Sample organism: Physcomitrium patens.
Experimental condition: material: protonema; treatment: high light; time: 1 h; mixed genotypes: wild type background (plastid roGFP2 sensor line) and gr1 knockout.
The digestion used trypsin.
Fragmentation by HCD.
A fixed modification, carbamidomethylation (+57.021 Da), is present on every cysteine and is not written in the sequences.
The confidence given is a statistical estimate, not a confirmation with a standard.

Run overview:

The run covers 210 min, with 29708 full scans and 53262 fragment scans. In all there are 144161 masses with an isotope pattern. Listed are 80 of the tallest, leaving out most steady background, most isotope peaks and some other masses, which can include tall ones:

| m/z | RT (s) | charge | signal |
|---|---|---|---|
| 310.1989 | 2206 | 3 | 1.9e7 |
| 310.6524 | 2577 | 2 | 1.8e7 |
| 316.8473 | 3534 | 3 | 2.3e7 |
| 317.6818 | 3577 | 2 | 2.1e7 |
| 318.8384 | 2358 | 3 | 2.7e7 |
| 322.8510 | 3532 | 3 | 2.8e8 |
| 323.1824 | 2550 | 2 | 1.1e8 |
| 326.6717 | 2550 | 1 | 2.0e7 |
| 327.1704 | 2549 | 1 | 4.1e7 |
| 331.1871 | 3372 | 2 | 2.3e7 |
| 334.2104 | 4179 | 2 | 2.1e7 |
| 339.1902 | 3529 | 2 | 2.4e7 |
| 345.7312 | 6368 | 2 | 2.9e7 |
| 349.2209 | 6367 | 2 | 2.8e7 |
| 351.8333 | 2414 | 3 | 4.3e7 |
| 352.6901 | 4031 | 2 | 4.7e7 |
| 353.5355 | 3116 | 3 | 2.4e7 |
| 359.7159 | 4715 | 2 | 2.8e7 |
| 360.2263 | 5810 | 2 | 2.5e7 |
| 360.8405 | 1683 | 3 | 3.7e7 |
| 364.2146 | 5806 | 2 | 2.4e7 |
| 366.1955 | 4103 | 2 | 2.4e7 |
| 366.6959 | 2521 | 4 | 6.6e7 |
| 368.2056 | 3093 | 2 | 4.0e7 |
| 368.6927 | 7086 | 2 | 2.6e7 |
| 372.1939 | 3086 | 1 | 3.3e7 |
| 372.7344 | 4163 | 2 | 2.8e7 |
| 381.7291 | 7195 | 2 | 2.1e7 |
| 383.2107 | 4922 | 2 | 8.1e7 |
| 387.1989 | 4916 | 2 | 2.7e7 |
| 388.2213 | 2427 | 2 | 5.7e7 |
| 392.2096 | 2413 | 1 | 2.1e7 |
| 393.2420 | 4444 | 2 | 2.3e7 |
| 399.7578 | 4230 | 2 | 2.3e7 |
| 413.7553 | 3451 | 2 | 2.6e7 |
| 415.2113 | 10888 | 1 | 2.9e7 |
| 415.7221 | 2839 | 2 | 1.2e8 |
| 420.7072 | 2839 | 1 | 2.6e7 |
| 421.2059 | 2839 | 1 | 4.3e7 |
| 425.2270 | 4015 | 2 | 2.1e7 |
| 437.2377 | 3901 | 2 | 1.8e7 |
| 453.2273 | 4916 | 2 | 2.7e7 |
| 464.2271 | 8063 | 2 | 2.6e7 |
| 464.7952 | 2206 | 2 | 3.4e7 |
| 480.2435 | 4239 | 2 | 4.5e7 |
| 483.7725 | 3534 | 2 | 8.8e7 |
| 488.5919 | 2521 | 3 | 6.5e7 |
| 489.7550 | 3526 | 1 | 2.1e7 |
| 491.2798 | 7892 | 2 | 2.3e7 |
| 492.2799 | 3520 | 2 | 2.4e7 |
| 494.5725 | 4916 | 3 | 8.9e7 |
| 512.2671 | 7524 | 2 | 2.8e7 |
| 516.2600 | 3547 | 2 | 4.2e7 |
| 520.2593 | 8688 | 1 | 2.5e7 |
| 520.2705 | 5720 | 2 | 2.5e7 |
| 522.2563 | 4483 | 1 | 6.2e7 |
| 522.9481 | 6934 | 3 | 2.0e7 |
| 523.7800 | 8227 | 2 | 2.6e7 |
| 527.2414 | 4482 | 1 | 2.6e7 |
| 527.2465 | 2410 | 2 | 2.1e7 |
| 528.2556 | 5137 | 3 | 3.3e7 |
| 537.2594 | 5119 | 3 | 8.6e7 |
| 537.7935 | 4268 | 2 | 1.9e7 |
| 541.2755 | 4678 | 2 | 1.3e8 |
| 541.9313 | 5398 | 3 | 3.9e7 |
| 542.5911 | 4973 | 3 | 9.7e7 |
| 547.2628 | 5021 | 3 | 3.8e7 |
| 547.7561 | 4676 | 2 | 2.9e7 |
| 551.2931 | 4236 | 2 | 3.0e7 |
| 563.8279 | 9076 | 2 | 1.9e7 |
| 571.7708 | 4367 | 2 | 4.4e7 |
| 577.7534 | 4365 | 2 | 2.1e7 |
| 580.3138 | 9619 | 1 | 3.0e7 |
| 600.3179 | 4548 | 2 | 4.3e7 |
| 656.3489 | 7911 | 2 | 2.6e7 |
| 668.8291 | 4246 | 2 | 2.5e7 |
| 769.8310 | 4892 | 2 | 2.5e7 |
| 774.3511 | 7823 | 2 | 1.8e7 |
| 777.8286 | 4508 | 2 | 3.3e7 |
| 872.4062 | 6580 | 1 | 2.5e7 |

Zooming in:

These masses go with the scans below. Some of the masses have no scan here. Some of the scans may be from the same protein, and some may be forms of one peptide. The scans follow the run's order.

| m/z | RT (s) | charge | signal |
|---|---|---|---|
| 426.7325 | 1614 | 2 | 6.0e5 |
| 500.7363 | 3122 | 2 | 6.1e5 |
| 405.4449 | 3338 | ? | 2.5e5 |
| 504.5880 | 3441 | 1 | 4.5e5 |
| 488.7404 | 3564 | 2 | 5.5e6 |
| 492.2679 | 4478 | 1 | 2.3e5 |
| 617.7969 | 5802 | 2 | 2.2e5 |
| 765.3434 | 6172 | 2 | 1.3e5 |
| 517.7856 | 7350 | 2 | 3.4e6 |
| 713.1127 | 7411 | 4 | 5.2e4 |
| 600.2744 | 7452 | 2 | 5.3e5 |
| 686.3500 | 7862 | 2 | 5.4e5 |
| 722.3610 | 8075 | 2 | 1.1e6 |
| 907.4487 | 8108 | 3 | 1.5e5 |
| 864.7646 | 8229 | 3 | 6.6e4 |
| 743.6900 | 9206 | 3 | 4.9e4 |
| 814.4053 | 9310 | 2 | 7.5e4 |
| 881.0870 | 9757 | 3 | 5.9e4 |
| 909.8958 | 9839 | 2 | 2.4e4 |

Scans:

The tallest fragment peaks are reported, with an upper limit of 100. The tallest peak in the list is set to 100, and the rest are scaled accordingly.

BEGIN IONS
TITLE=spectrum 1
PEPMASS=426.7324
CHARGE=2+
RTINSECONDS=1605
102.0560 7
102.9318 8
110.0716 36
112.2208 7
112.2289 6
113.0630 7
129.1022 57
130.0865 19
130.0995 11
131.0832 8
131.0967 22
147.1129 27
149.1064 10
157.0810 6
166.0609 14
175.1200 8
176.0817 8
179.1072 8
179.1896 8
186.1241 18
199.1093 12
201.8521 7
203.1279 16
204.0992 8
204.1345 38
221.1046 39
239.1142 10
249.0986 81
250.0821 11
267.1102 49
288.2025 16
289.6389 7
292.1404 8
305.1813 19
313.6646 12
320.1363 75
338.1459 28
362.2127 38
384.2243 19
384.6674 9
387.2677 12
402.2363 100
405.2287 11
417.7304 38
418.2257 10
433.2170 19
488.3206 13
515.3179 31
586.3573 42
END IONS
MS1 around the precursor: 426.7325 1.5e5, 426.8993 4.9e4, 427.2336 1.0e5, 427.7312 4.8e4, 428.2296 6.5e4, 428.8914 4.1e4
Proposed peptides:
- EHALPTGK | 99%
Interpreted peaks:
- y1, 147.1129
- y2, 204.1345
- y3, 305.1813
- y4, 402.2363
- y5, 515.3179
- y6, 586.3573
- y7^2, 362.2127
- b2, 267.1102
- b3, 338.1459
- y1-H2O, 129.1022
- y1-NH3, 130.0865
- y2-H2O, 186.1241
- y4-H2O, 384.2243
- b2-H2O, 249.0986
- b3-H2O, 320.1363
- b4-H2O, 433.2170
- a1, 102.0560
- a2, 239.1142
- precursor-H2O^2, 417.7304
- precursor-NH3^2, 418.2257
- PT internal, 199.1093
- imm(H), 110.0716

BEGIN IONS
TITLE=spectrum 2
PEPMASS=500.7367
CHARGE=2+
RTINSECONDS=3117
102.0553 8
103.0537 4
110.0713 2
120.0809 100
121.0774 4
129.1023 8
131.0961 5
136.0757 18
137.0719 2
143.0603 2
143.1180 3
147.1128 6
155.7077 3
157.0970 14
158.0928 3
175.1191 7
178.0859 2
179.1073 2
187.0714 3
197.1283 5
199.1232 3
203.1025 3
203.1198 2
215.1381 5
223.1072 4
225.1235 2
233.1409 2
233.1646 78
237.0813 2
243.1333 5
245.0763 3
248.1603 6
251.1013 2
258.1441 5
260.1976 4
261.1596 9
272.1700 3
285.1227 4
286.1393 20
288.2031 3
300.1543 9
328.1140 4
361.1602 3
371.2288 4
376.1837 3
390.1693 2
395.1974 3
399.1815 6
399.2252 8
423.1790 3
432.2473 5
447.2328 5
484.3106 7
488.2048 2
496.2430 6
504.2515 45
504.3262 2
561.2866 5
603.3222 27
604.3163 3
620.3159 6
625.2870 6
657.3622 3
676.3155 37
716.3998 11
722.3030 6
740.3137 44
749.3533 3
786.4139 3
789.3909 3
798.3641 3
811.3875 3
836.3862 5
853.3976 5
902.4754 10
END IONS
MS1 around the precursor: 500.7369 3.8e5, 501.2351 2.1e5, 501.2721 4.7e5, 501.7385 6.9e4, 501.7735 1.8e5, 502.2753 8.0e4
Proposed peptides:
- FIDETM(ox)TK | 99%
Interpreted peaks:
- y1, 147.1128
- y2, 248.1603
- y3, 395.1974
- y4, 496.2430
- y5, 625.2870
- y6, 740.3137
- y7, 853.3976
- b2, 261.1596
- b3, 376.1837
- y1-H2O, 129.1023
- y4-CH4SO, 432.2473
- y5-CH4SO, 561.2866
- y6-CH4SO, 676.3155
- y6-H2O, 722.3030
- a2, 233.1646
- DE internal, 245.0763
- imm(E), 102.0553
- imm(F), 120.0809

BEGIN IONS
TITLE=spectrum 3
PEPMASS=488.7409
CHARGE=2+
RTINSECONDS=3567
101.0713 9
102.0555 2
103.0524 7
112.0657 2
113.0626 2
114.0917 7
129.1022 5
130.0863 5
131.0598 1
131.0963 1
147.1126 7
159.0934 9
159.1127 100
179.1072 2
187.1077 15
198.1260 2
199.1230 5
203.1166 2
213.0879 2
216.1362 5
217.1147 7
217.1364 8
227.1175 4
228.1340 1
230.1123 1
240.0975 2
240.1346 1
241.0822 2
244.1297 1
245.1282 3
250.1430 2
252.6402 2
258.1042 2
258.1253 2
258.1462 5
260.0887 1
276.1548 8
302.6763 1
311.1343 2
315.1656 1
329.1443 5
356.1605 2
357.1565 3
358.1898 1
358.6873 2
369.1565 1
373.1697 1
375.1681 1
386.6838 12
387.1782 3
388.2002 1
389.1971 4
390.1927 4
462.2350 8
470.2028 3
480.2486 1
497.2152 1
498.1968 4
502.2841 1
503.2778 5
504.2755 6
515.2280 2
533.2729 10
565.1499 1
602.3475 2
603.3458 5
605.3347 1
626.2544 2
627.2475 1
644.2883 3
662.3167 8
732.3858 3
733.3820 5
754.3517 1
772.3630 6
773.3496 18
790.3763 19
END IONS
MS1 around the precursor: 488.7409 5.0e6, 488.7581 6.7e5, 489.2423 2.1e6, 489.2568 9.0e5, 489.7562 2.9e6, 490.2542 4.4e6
Proposed peptides:
- SVQEAWEK | 99%
Interpreted peaks:
- y1, 147.1126
- y2, 276.1548
- y3, 462.2350
- y4, 533.2729
- y5, 662.3167
- y6, 790.3763
- b2, 187.1077
- b3, 315.1656
- y1-H2O, 129.1022
- y1-NH3, 130.0863
- y2-H2O, 258.1462
- y6-H2O, 772.3630
- y6-NH3, 773.3496
- y6-H2O^2, 386.6838
- y6-NH3^2, 387.1782
- a2, 159.1127
- VQ internal, 228.1340
- AW internal, 258.1253
- QEA-H2O internal, 311.1343
- QEA internal, 329.1443
- QEAW internal, 515.2280
- imm(Q), 101.0713
- imm(E), 102.0555
- imm(W), 159.0934

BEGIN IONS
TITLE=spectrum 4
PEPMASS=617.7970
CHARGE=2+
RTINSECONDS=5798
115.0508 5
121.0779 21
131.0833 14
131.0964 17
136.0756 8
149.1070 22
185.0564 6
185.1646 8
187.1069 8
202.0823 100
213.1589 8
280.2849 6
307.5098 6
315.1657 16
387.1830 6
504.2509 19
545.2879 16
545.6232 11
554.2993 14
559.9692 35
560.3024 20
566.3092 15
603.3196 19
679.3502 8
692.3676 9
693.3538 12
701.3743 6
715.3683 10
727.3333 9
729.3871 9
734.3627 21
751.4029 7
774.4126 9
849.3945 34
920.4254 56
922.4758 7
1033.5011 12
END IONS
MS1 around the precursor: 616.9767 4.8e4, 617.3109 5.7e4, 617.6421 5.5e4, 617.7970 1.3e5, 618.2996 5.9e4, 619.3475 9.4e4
Proposed peptides:
- SNIADMVNTGGR | 99%
Interpreted peaks:
- y5, 504.2509
- y6, 603.3196
- y7, 734.3627
- y8, 849.3945
- y9, 920.4254
- y10, 1033.5011
- b2, 202.0823
- b3, 315.1657
- b2-NH3, 185.0564
- GG internal, 115.0508

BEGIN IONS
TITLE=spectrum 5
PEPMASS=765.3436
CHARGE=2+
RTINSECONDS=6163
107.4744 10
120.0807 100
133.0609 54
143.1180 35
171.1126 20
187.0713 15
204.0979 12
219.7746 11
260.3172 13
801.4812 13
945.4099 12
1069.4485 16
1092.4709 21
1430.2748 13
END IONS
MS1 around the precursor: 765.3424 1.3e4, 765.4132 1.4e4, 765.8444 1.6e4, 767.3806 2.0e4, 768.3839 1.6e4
Proposed peptides:
- AVSGEKDEEFFSAN | 90%
Interpreted peaks:
- y1, 133.0609
- y2, 204.0979
- b2, 171.1126
- b9, 945.4099
- b10, 1092.4709
- y2-NH3, 187.0713
- y9-NH3, 1069.4485
- a2, 143.1180
- imm(F), 120.0807

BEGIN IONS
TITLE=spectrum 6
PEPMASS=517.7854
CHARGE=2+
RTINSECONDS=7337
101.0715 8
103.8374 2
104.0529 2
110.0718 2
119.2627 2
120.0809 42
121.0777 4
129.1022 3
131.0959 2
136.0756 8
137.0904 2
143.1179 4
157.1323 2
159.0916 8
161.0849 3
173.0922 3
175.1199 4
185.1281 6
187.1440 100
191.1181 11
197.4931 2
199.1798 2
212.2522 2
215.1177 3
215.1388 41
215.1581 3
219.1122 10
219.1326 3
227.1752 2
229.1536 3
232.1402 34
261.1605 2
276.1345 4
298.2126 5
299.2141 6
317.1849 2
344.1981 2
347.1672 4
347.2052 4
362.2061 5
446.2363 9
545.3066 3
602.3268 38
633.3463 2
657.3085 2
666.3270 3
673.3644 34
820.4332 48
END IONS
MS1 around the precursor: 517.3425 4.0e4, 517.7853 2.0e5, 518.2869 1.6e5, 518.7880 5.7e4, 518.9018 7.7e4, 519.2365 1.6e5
Proposed peptides:
- TLFAGVVDGR | 99%
Interpreted peaks:
- y1, 175.1199
- y2, 232.1402
- y3, 347.1672
- y4, 446.2363
- y5, 545.3066
- y6, 602.3268
- y7, 673.3644
- y8, 820.4332
- b2, 215.1388
- b3, 362.2061
- y2-NH3, 215.1177
- b3-H2O, 344.1981
- a2, 187.1440
- FA-CO internal, 191.1181
- FA internal, 219.1122
- LF internal, 261.1605
- FAG internal, 276.1345
- imm(F), 120.0809

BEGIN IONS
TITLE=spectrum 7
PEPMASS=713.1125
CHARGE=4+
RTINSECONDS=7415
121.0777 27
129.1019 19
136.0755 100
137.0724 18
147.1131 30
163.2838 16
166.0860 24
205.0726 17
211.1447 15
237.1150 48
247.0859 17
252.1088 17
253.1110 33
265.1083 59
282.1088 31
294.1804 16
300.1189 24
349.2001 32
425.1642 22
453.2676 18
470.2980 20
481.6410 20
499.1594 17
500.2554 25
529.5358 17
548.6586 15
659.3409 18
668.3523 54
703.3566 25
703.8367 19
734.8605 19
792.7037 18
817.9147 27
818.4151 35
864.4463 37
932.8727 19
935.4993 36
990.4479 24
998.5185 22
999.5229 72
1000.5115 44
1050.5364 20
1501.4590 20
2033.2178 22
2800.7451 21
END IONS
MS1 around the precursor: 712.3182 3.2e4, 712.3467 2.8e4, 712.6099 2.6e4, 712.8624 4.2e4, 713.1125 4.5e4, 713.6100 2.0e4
Proposed peptides:
- KQLISHQNVGTEPSDYSVEQDVVFK isolated at M+2 | 90%
Interpreted peaks:
- y1, 147.1131
- y2, 294.1804
- y7, 864.4463
- y9, 1050.5364
- b12^2, 668.3523
- b15^2, 817.9147
- y1-H2O, 129.1019
- b12-H2O^2, 659.3409
- PSD-H2O internal, 282.1088
- PSD internal, 300.1189
- imm(Y), 136.0755
- b15^2+i, 818.4151

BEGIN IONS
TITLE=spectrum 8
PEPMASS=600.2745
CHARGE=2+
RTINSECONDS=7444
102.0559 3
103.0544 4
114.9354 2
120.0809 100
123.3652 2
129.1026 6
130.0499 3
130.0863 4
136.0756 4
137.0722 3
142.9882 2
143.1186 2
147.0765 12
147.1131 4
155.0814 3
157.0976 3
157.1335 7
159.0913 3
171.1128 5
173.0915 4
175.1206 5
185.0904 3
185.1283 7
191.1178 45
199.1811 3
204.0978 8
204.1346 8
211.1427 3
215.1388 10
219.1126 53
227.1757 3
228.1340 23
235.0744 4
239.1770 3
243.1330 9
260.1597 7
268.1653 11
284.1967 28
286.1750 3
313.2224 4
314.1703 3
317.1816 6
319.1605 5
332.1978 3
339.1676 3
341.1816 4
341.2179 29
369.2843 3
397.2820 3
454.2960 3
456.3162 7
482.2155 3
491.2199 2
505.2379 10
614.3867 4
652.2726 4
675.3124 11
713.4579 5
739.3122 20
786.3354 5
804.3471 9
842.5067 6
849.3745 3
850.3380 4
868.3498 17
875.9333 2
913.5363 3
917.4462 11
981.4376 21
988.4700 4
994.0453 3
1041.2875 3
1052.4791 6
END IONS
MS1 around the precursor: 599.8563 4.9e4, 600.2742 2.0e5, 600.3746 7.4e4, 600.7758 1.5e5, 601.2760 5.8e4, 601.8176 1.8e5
Proposed peptides:
- FALESM(ox)WDGK | 99%
Interpreted peaks:
- y1, 147.1131
- y2, 204.1346
- y3, 319.1605
- y4, 505.2379
- y5, 652.2726
- y6, 739.3122
- y7, 868.3498
- y8, 981.4376
- y8^2, 491.2199
- y9, 1052.4791
- b2, 219.1126
- b3, 332.1978
- y1-H2O, 129.1026
- y1-NH3, 130.0863
- y6-CH4SO, 675.3124
- y7-CH4SO, 804.3471
- y7-H2O, 850.3380
- y8-H2O^2, 482.2155
- y9-CH4SO, 988.4700
- a2, 191.1178
- AL-CO internal, 157.1335
- AL internal, 185.1283
- LE-CO internal, 215.1388
- SM(ox) internal, 235.0744
- LE internal, 243.1330
- ALE internal, 314.1703
- imm(E), 102.0559
- imm(F), 120.0809
- imm(W), 159.0913

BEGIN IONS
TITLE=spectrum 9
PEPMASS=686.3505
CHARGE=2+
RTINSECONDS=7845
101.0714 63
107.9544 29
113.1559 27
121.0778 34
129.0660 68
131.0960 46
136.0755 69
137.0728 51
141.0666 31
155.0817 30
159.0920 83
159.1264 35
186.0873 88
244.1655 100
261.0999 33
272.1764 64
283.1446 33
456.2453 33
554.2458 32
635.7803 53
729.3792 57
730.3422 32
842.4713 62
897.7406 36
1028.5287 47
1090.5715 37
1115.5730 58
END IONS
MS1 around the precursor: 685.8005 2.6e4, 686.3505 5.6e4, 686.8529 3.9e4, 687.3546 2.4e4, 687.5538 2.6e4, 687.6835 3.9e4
Proposed peptides:
- GAGASWIQLDEPK | 99%
Interpreted peaks:
- y2, 244.1655
- y6, 729.3792
- y9, 1115.5730
- b2, 129.0660
- b3, 186.0873
- a2, 101.0714
- imm(W), 159.0920

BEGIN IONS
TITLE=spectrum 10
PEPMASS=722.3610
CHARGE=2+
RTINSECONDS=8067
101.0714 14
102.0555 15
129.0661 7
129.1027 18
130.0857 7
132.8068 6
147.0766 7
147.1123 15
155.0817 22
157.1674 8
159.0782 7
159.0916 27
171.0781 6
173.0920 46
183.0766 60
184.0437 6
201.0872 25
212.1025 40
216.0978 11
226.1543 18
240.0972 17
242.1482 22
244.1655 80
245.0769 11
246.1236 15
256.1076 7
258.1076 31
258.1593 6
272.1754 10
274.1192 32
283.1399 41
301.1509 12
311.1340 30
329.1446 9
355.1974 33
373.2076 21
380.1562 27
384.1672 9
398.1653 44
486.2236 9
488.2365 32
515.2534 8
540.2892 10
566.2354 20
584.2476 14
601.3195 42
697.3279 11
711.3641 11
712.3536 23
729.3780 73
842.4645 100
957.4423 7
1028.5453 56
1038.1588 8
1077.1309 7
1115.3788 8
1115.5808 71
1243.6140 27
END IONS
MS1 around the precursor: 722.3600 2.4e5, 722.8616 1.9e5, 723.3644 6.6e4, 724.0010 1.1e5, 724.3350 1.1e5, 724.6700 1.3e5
Proposed peptides:
- EAGASWIQLDEPK | 99%
Interpreted peaks:
- y1, 147.1123
- y2, 244.1655
- y3, 373.2076
- y4, 488.2365
- y5, 601.3195
- y6, 729.3780
- y7, 842.4645
- y8, 1028.5453
- y9, 1115.5808
- y11, 1243.6140
- b2, 201.0872
- b3, 258.1076
- b4, 329.1446
- y1-H2O, 129.1027
- y1-NH3, 130.0857
- y2-H2O, 226.1543
- y3-H2O, 355.1974
- y6-H2O, 711.3641
- y6-NH3, 712.3536
- b2-H2O, 183.0766
- b3-H2O, 240.0972
- b4-H2O, 311.1340
- b5-H2O, 398.1653
- b6-H2O, 584.2476
- b7-H2O, 697.3279
- a1, 102.0555
- a2, 173.0920
- a4, 301.1509
- AG internal, 129.0661
- AS internal, 159.0782
- GAS internal, 216.0978
- IQ internal, 242.1482
- DE internal, 245.0769
- SW-CO internal, 246.1236
- SW-H2O internal, 256.1076
- SW internal, 274.1192
- imm(Q), 101.0714
- imm(W), 159.0916

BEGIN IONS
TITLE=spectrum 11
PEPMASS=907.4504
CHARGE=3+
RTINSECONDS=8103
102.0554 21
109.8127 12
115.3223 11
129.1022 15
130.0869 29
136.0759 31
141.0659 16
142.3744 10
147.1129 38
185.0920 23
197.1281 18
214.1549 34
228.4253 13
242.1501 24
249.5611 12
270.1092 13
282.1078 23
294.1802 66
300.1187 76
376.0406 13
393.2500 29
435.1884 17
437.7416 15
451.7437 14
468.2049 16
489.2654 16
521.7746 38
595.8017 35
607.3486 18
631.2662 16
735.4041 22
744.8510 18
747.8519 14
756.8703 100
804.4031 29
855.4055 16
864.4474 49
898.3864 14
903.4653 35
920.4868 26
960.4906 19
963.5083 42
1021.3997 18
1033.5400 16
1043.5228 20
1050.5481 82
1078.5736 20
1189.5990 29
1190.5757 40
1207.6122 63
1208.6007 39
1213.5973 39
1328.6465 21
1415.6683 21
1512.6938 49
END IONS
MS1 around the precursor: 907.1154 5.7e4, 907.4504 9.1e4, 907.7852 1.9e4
Proposed peptides:
- QLISHQNVGTEPSDYSVEQDVVFK isolated at M+1 | 99%
Interpreted peaks:
- y1, 147.1129
- y2, 294.1802
- y3, 393.2500
- y3^2, 197.1281
- y5, 607.3486
- y6, 735.4041
- y7, 864.4474
- y8, 963.5083
- y9, 1050.5481
- y10, 1213.5973
- y11, 1328.6465
- y12, 1415.6683
- y13, 1512.6938
- y13^2, 756.8703
- b2, 242.1501
- b8, 920.4868
- b9^2, 489.2654
- b10, 1078.5736
- b11, 1207.6122
- y1-H2O, 129.1022
- y1-NH3, 130.0869
- y9-NH3, 1033.5400
- y13-H2O^2, 747.8519
- b7-NH3, 804.4031
- b8-NH3, 903.4653
- b8-H2O^2, 451.7437
- b9-NH3, 960.4906
- b11-H2O, 1189.5990
- b11-NH3, 1190.5757
- b11-NH3^2, 595.8017
- b14-H2O^2, 744.8510
- a2, 214.1549
- PS internal, 185.0920
- PSD-H2O internal, 282.1078
- PSD internal, 300.1187
- imm(E), 102.0554
- imm(Y), 136.0759

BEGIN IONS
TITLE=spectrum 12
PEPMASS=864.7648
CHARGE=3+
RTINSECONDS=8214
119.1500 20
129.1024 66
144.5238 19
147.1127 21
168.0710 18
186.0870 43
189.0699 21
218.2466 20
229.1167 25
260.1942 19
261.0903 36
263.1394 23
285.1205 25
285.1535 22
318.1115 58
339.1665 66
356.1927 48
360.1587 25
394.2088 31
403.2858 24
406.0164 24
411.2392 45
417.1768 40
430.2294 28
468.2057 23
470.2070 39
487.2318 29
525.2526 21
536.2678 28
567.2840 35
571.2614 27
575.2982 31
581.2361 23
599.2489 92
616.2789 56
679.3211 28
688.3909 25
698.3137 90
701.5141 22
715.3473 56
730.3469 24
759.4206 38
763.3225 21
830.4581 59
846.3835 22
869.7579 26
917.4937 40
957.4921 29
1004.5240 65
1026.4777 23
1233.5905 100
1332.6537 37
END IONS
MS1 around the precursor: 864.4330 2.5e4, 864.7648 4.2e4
Proposed peptides:
- ATKEPETTVNSTVNDSSAAIEDALK isolated at M+1 | 99%
Interpreted peaks:
- y1, 147.1127
- y2, 260.1942
- y5, 575.2982
- y6, 688.3909
- y7, 759.4206
- y8, 830.4581
- y9, 917.4937
- y10, 1004.5240
- y12, 1233.5905
- y13, 1332.6537
- b4, 430.2294
- b9, 957.4921
- b10^2, 536.2678
- y1-H2O, 129.1024
- b11-NH3^2, 571.2614

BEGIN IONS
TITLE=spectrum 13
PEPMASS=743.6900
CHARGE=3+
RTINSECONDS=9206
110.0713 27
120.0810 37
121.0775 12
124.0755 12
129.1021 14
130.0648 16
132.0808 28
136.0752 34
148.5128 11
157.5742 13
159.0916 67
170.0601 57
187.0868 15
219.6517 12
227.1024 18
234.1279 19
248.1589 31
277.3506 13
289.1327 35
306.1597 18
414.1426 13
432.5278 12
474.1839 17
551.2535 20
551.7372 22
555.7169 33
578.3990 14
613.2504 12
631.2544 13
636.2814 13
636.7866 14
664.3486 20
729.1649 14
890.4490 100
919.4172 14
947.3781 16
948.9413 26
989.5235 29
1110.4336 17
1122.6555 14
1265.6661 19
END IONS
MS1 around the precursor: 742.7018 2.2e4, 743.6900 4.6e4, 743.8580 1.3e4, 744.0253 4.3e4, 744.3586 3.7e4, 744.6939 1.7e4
Proposed peptides:
- WFDTNYHYIVPELSSETK | 90%
Interpreted peaks:
- y2, 248.1589
- y6, 664.3486
- y8, 890.4490
- y9, 989.5235
- y11, 1265.6661
- y1-H2O, 129.1021
- b7-NH3, 947.3781
- b7-NH3^2, 474.1839
- b8-NH3, 1110.4336
- b8-NH3^2, 555.7169
- a2, 306.1597
- PE internal, 227.1024
- imm(H), 110.0713
- imm(F), 120.0810
- imm(Y), 136.0752
- imm(W), 159.0916

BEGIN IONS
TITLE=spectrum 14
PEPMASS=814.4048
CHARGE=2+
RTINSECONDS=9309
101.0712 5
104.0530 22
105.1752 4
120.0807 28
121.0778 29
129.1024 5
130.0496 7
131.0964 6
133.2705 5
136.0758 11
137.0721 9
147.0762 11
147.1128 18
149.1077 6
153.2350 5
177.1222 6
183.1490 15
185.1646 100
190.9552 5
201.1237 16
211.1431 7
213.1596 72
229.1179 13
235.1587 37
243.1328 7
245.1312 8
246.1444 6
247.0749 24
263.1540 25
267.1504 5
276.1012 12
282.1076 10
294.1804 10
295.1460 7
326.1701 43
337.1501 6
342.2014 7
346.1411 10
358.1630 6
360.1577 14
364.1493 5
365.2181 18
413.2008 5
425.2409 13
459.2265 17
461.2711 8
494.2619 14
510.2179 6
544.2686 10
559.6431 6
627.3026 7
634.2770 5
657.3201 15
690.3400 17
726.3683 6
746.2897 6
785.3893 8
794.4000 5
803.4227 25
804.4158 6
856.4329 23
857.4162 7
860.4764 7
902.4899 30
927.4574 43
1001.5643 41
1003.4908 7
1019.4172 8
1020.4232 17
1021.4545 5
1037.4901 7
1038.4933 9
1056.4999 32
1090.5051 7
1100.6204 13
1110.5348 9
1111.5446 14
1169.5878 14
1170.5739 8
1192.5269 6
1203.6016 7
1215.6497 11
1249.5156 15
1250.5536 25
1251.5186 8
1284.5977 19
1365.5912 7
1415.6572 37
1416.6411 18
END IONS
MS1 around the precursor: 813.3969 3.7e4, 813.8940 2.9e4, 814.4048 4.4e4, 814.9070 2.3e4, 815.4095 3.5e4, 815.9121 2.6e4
Proposed peptides:
- LVMDLEAAQYEAFK | 99%
Interpreted peaks:
- y1, 147.1128
- y2, 294.1804
- y3, 365.2181
- y4, 494.2619
- y5, 657.3201
- y6, 785.3893
- y7, 856.4329
- y8, 927.4574
- y9, 1056.4999
- y10, 1169.5878
- y11, 1284.5977
- y12, 1415.6572
- b2, 213.1596
- b4, 459.2265
- y1-H2O, 129.1024
- y9-H2O, 1038.4933
- a2, 185.1646
- VMD internal, 346.1411
- DLE internal, 358.1630
- MDL internal, 360.1577
- YEA internal, 364.1493
- imm(Q), 101.0712
- imm(M), 104.0530
- imm(F), 120.0807
- imm(Y), 136.0758
Further peaks fit a co-eluting peptide: DSPLDVVVINDTGGVK, 2+, precursor 814.43. Ions: b4 413.2008, y5 461.2711, b6 627.3026, y7 690.3400, b7 726.3683, y8 803.4227, y9 902.4899, y10 1001.5643

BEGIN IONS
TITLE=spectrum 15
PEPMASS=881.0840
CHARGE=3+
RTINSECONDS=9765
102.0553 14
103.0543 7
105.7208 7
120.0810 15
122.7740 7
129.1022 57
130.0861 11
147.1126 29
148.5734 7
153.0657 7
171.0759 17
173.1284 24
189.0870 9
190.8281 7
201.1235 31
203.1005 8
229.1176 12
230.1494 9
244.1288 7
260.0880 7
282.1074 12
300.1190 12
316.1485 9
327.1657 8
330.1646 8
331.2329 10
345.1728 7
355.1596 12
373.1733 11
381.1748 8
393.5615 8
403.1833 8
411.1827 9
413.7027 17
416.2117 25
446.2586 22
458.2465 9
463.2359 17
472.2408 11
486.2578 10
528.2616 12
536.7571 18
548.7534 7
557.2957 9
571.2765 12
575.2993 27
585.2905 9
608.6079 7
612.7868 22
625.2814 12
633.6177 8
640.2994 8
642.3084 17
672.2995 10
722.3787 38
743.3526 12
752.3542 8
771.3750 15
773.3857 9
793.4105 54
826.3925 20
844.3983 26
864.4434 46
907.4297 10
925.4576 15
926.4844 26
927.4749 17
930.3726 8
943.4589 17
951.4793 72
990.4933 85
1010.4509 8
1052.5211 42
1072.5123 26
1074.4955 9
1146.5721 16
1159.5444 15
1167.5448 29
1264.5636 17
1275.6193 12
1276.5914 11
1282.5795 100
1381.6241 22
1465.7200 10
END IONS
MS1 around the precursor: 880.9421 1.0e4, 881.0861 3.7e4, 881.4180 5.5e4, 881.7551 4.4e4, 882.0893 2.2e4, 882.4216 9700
Proposed peptides:
- ATKDPETTVESTVDDTSAAFEDALK | 99%
Interpreted peaks:
- y1, 147.1126
- y3, 331.2329
- y4, 446.2586
- y5, 575.2993
- y6, 722.3787
- y7, 793.4105
- y8, 864.4434
- y9, 951.4793
- y10, 1052.5211
- y11, 1167.5448
- y12, 1282.5795
- y13, 1381.6241
- b4, 416.2117
- b6, 642.3084
- b7, 743.3526
- b8, 844.3983
- b9, 943.4589
- b9^2, 472.2408
- b10, 1072.5123
- b10^2, 536.7571
- b11, 1159.5444
- y1-H2O, 129.1022
- y1-NH3, 130.0861
- y5-H2O, 557.2957
- y12-H2O, 1264.5636
- y24-H2O^2, 1276.5914
- b6-NH3, 625.2814
- b8-H2O, 826.3925
- b8-H2O^2, 413.7027
- b9-H2O, 925.4576
- b9-H2O^2, 463.2359
- b11-H2O^2, 571.2765
- ST-H2O internal, 171.0759
- TV-CO internal, 173.1284
- ST internal, 189.0870
- TV internal, 201.1235
- TT internal, 203.1005
- VE internal, 229.1176
- TK internal, 230.1494
- KD internal, 244.1288
- VES internal, 316.1485
- TKD-H2O internal, 327.1657
- TVE internal, 330.1646
- TKD internal, 345.1728
- STVD internal, 403.1833
- PETTV internal, 528.2616
- imm(E), 102.0553
- imm(F), 120.0810

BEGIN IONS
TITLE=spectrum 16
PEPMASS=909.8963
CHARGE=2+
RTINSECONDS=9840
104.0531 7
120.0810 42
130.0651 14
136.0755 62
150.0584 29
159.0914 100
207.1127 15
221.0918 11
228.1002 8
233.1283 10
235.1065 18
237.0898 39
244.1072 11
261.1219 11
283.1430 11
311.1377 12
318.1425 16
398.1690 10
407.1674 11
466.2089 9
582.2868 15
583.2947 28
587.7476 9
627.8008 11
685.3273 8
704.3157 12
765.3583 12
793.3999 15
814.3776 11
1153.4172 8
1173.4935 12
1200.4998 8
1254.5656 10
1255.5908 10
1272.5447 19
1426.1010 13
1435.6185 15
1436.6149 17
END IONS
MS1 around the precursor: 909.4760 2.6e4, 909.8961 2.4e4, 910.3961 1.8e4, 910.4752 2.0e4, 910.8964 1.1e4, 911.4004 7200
Proposed peptides:
- YGWTGGEIGHDVYFSM | 99%
Interpreted peaks:
- y1, 150.0584
- y2, 237.0898
- y11, 1254.5656
- b2, 221.0918
- b3, 407.1674
- b11, 1173.4935
- b12, 1272.5447
- b13, 1435.6185
- FS-CO internal, 207.1127
- FS internal, 235.1065
- GW internal, 244.1072
- YF-CO internal, 283.1430
- YF internal, 311.1377
- YFS internal, 398.1690
- imm(M), 104.0531
- imm(F), 120.0810
- imm(Y), 136.0755
- imm(W), 159.0914
- b13+i, 1436.6149

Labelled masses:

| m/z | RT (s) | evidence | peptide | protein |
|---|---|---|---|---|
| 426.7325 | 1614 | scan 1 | EHALPTGK | a variant or close relative of 5-methyltetrahydropteroyltriglutamate--homocysteine S-methyltransferase (A9RT52) |
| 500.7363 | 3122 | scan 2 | FIDETM(ox)TK | Cyanobacterial aminoacyl-tRNA synthetase CAAD domain-containing protein (A9S7F4) |
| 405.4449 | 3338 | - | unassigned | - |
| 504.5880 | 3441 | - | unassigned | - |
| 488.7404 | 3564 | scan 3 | SVQEAWEK | Cyanobacterial aminoacyl-tRNA synthetase CAAD domain-containing protein (A9S7F4) |
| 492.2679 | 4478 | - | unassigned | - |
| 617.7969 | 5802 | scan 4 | SNIADMVNTGGR | Cytosol aminopeptidase domain-containing protein (A0A2K1J1S8) |
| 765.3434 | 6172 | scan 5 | AVSGEKDEEFFSAN | 5-methyltetrahydropteroyltriglutamate--homocysteine S-methyltransferase (A9RT52) |
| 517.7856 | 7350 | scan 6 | TLFAGVVDGR | 5-methyltetrahydropteroyltriglutamate--homocysteine S-methyltransferase (A9RT52) |
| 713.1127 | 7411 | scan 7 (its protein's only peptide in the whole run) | KQLISHQNVGTEPSDYSVEQDVVFK isolated at M+2 | atp8 (rests on one peptide) |
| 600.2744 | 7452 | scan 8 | FALESM(ox)WDGK | 5-methyltetrahydropteroyltriglutamate--homocysteine S-methyltransferase (A9RT52) |
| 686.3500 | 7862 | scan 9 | GAGASWIQLDEPK | a variant or close relative of 5-methyltetrahydropteroyltriglutamate--homocysteine S-methyltransferase (A9RT52) |
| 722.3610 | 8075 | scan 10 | EAGASWIQLDEPK | 5-methyltetrahydropteroyltriglutamate--homocysteine S-methyltransferase (A9RT52) |
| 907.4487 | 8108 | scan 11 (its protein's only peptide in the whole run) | QLISHQNVGTEPSDYSVEQDVVFK isolated at M+1 | atp8 (rests on one peptide) |
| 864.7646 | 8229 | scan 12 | ATKEPETTVNSTVNDSSAAIEDALK isolated at M+1 | a variant or close relative of Cyanobacterial aminoacyl-tRNA synthetase CAAD domain-containing protein (A9S7F4) |
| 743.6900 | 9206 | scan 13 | WFDTNYHYIVPELSSETK | 5-methyltetrahydropteroyltriglutamate--homocysteine S-methyltransferase (A9RT52) |
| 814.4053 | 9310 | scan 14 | LVMDLEAAQYEAFK | 5-methyltetrahydropteroyltriglutamate--homocysteine S-methyltransferase (A9RT52) |
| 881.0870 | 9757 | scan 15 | ATKDPETTVESTVDDTSAAFEDALK | Cyanobacterial aminoacyl-tRNA synthetase CAAD domain-containing protein (A9S7F4) |
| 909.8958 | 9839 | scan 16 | YGWTGGEIGHDVYFSM | a variant or close relative of 5-methyltetrahydropteroyltriglutamate--homocysteine S-methyltransferase (A9RT52) |

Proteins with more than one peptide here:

- Scans 1, 5, 6, 8, 9, 10, 13, 14 and 16: 9 peptides of 5-methyltetrahydropteroyltriglutamate--homocysteine S-methyltransferase (LOC112274142, A9RT52) or of its close relatives.
- Scans 2, 3, 12 and 15: 4 peptides of Cyanobacterial aminoacyl-tRNA synthetase CAAD domain-containing protein (LOC112278543, A9S7F4) or of its close relatives.
- Scans 7 and 11: 2 peptides of H(+)-transporting two-sector ATPase (atp8, Q1XGD0). These scans cover residues 43-67 of its 174 residues.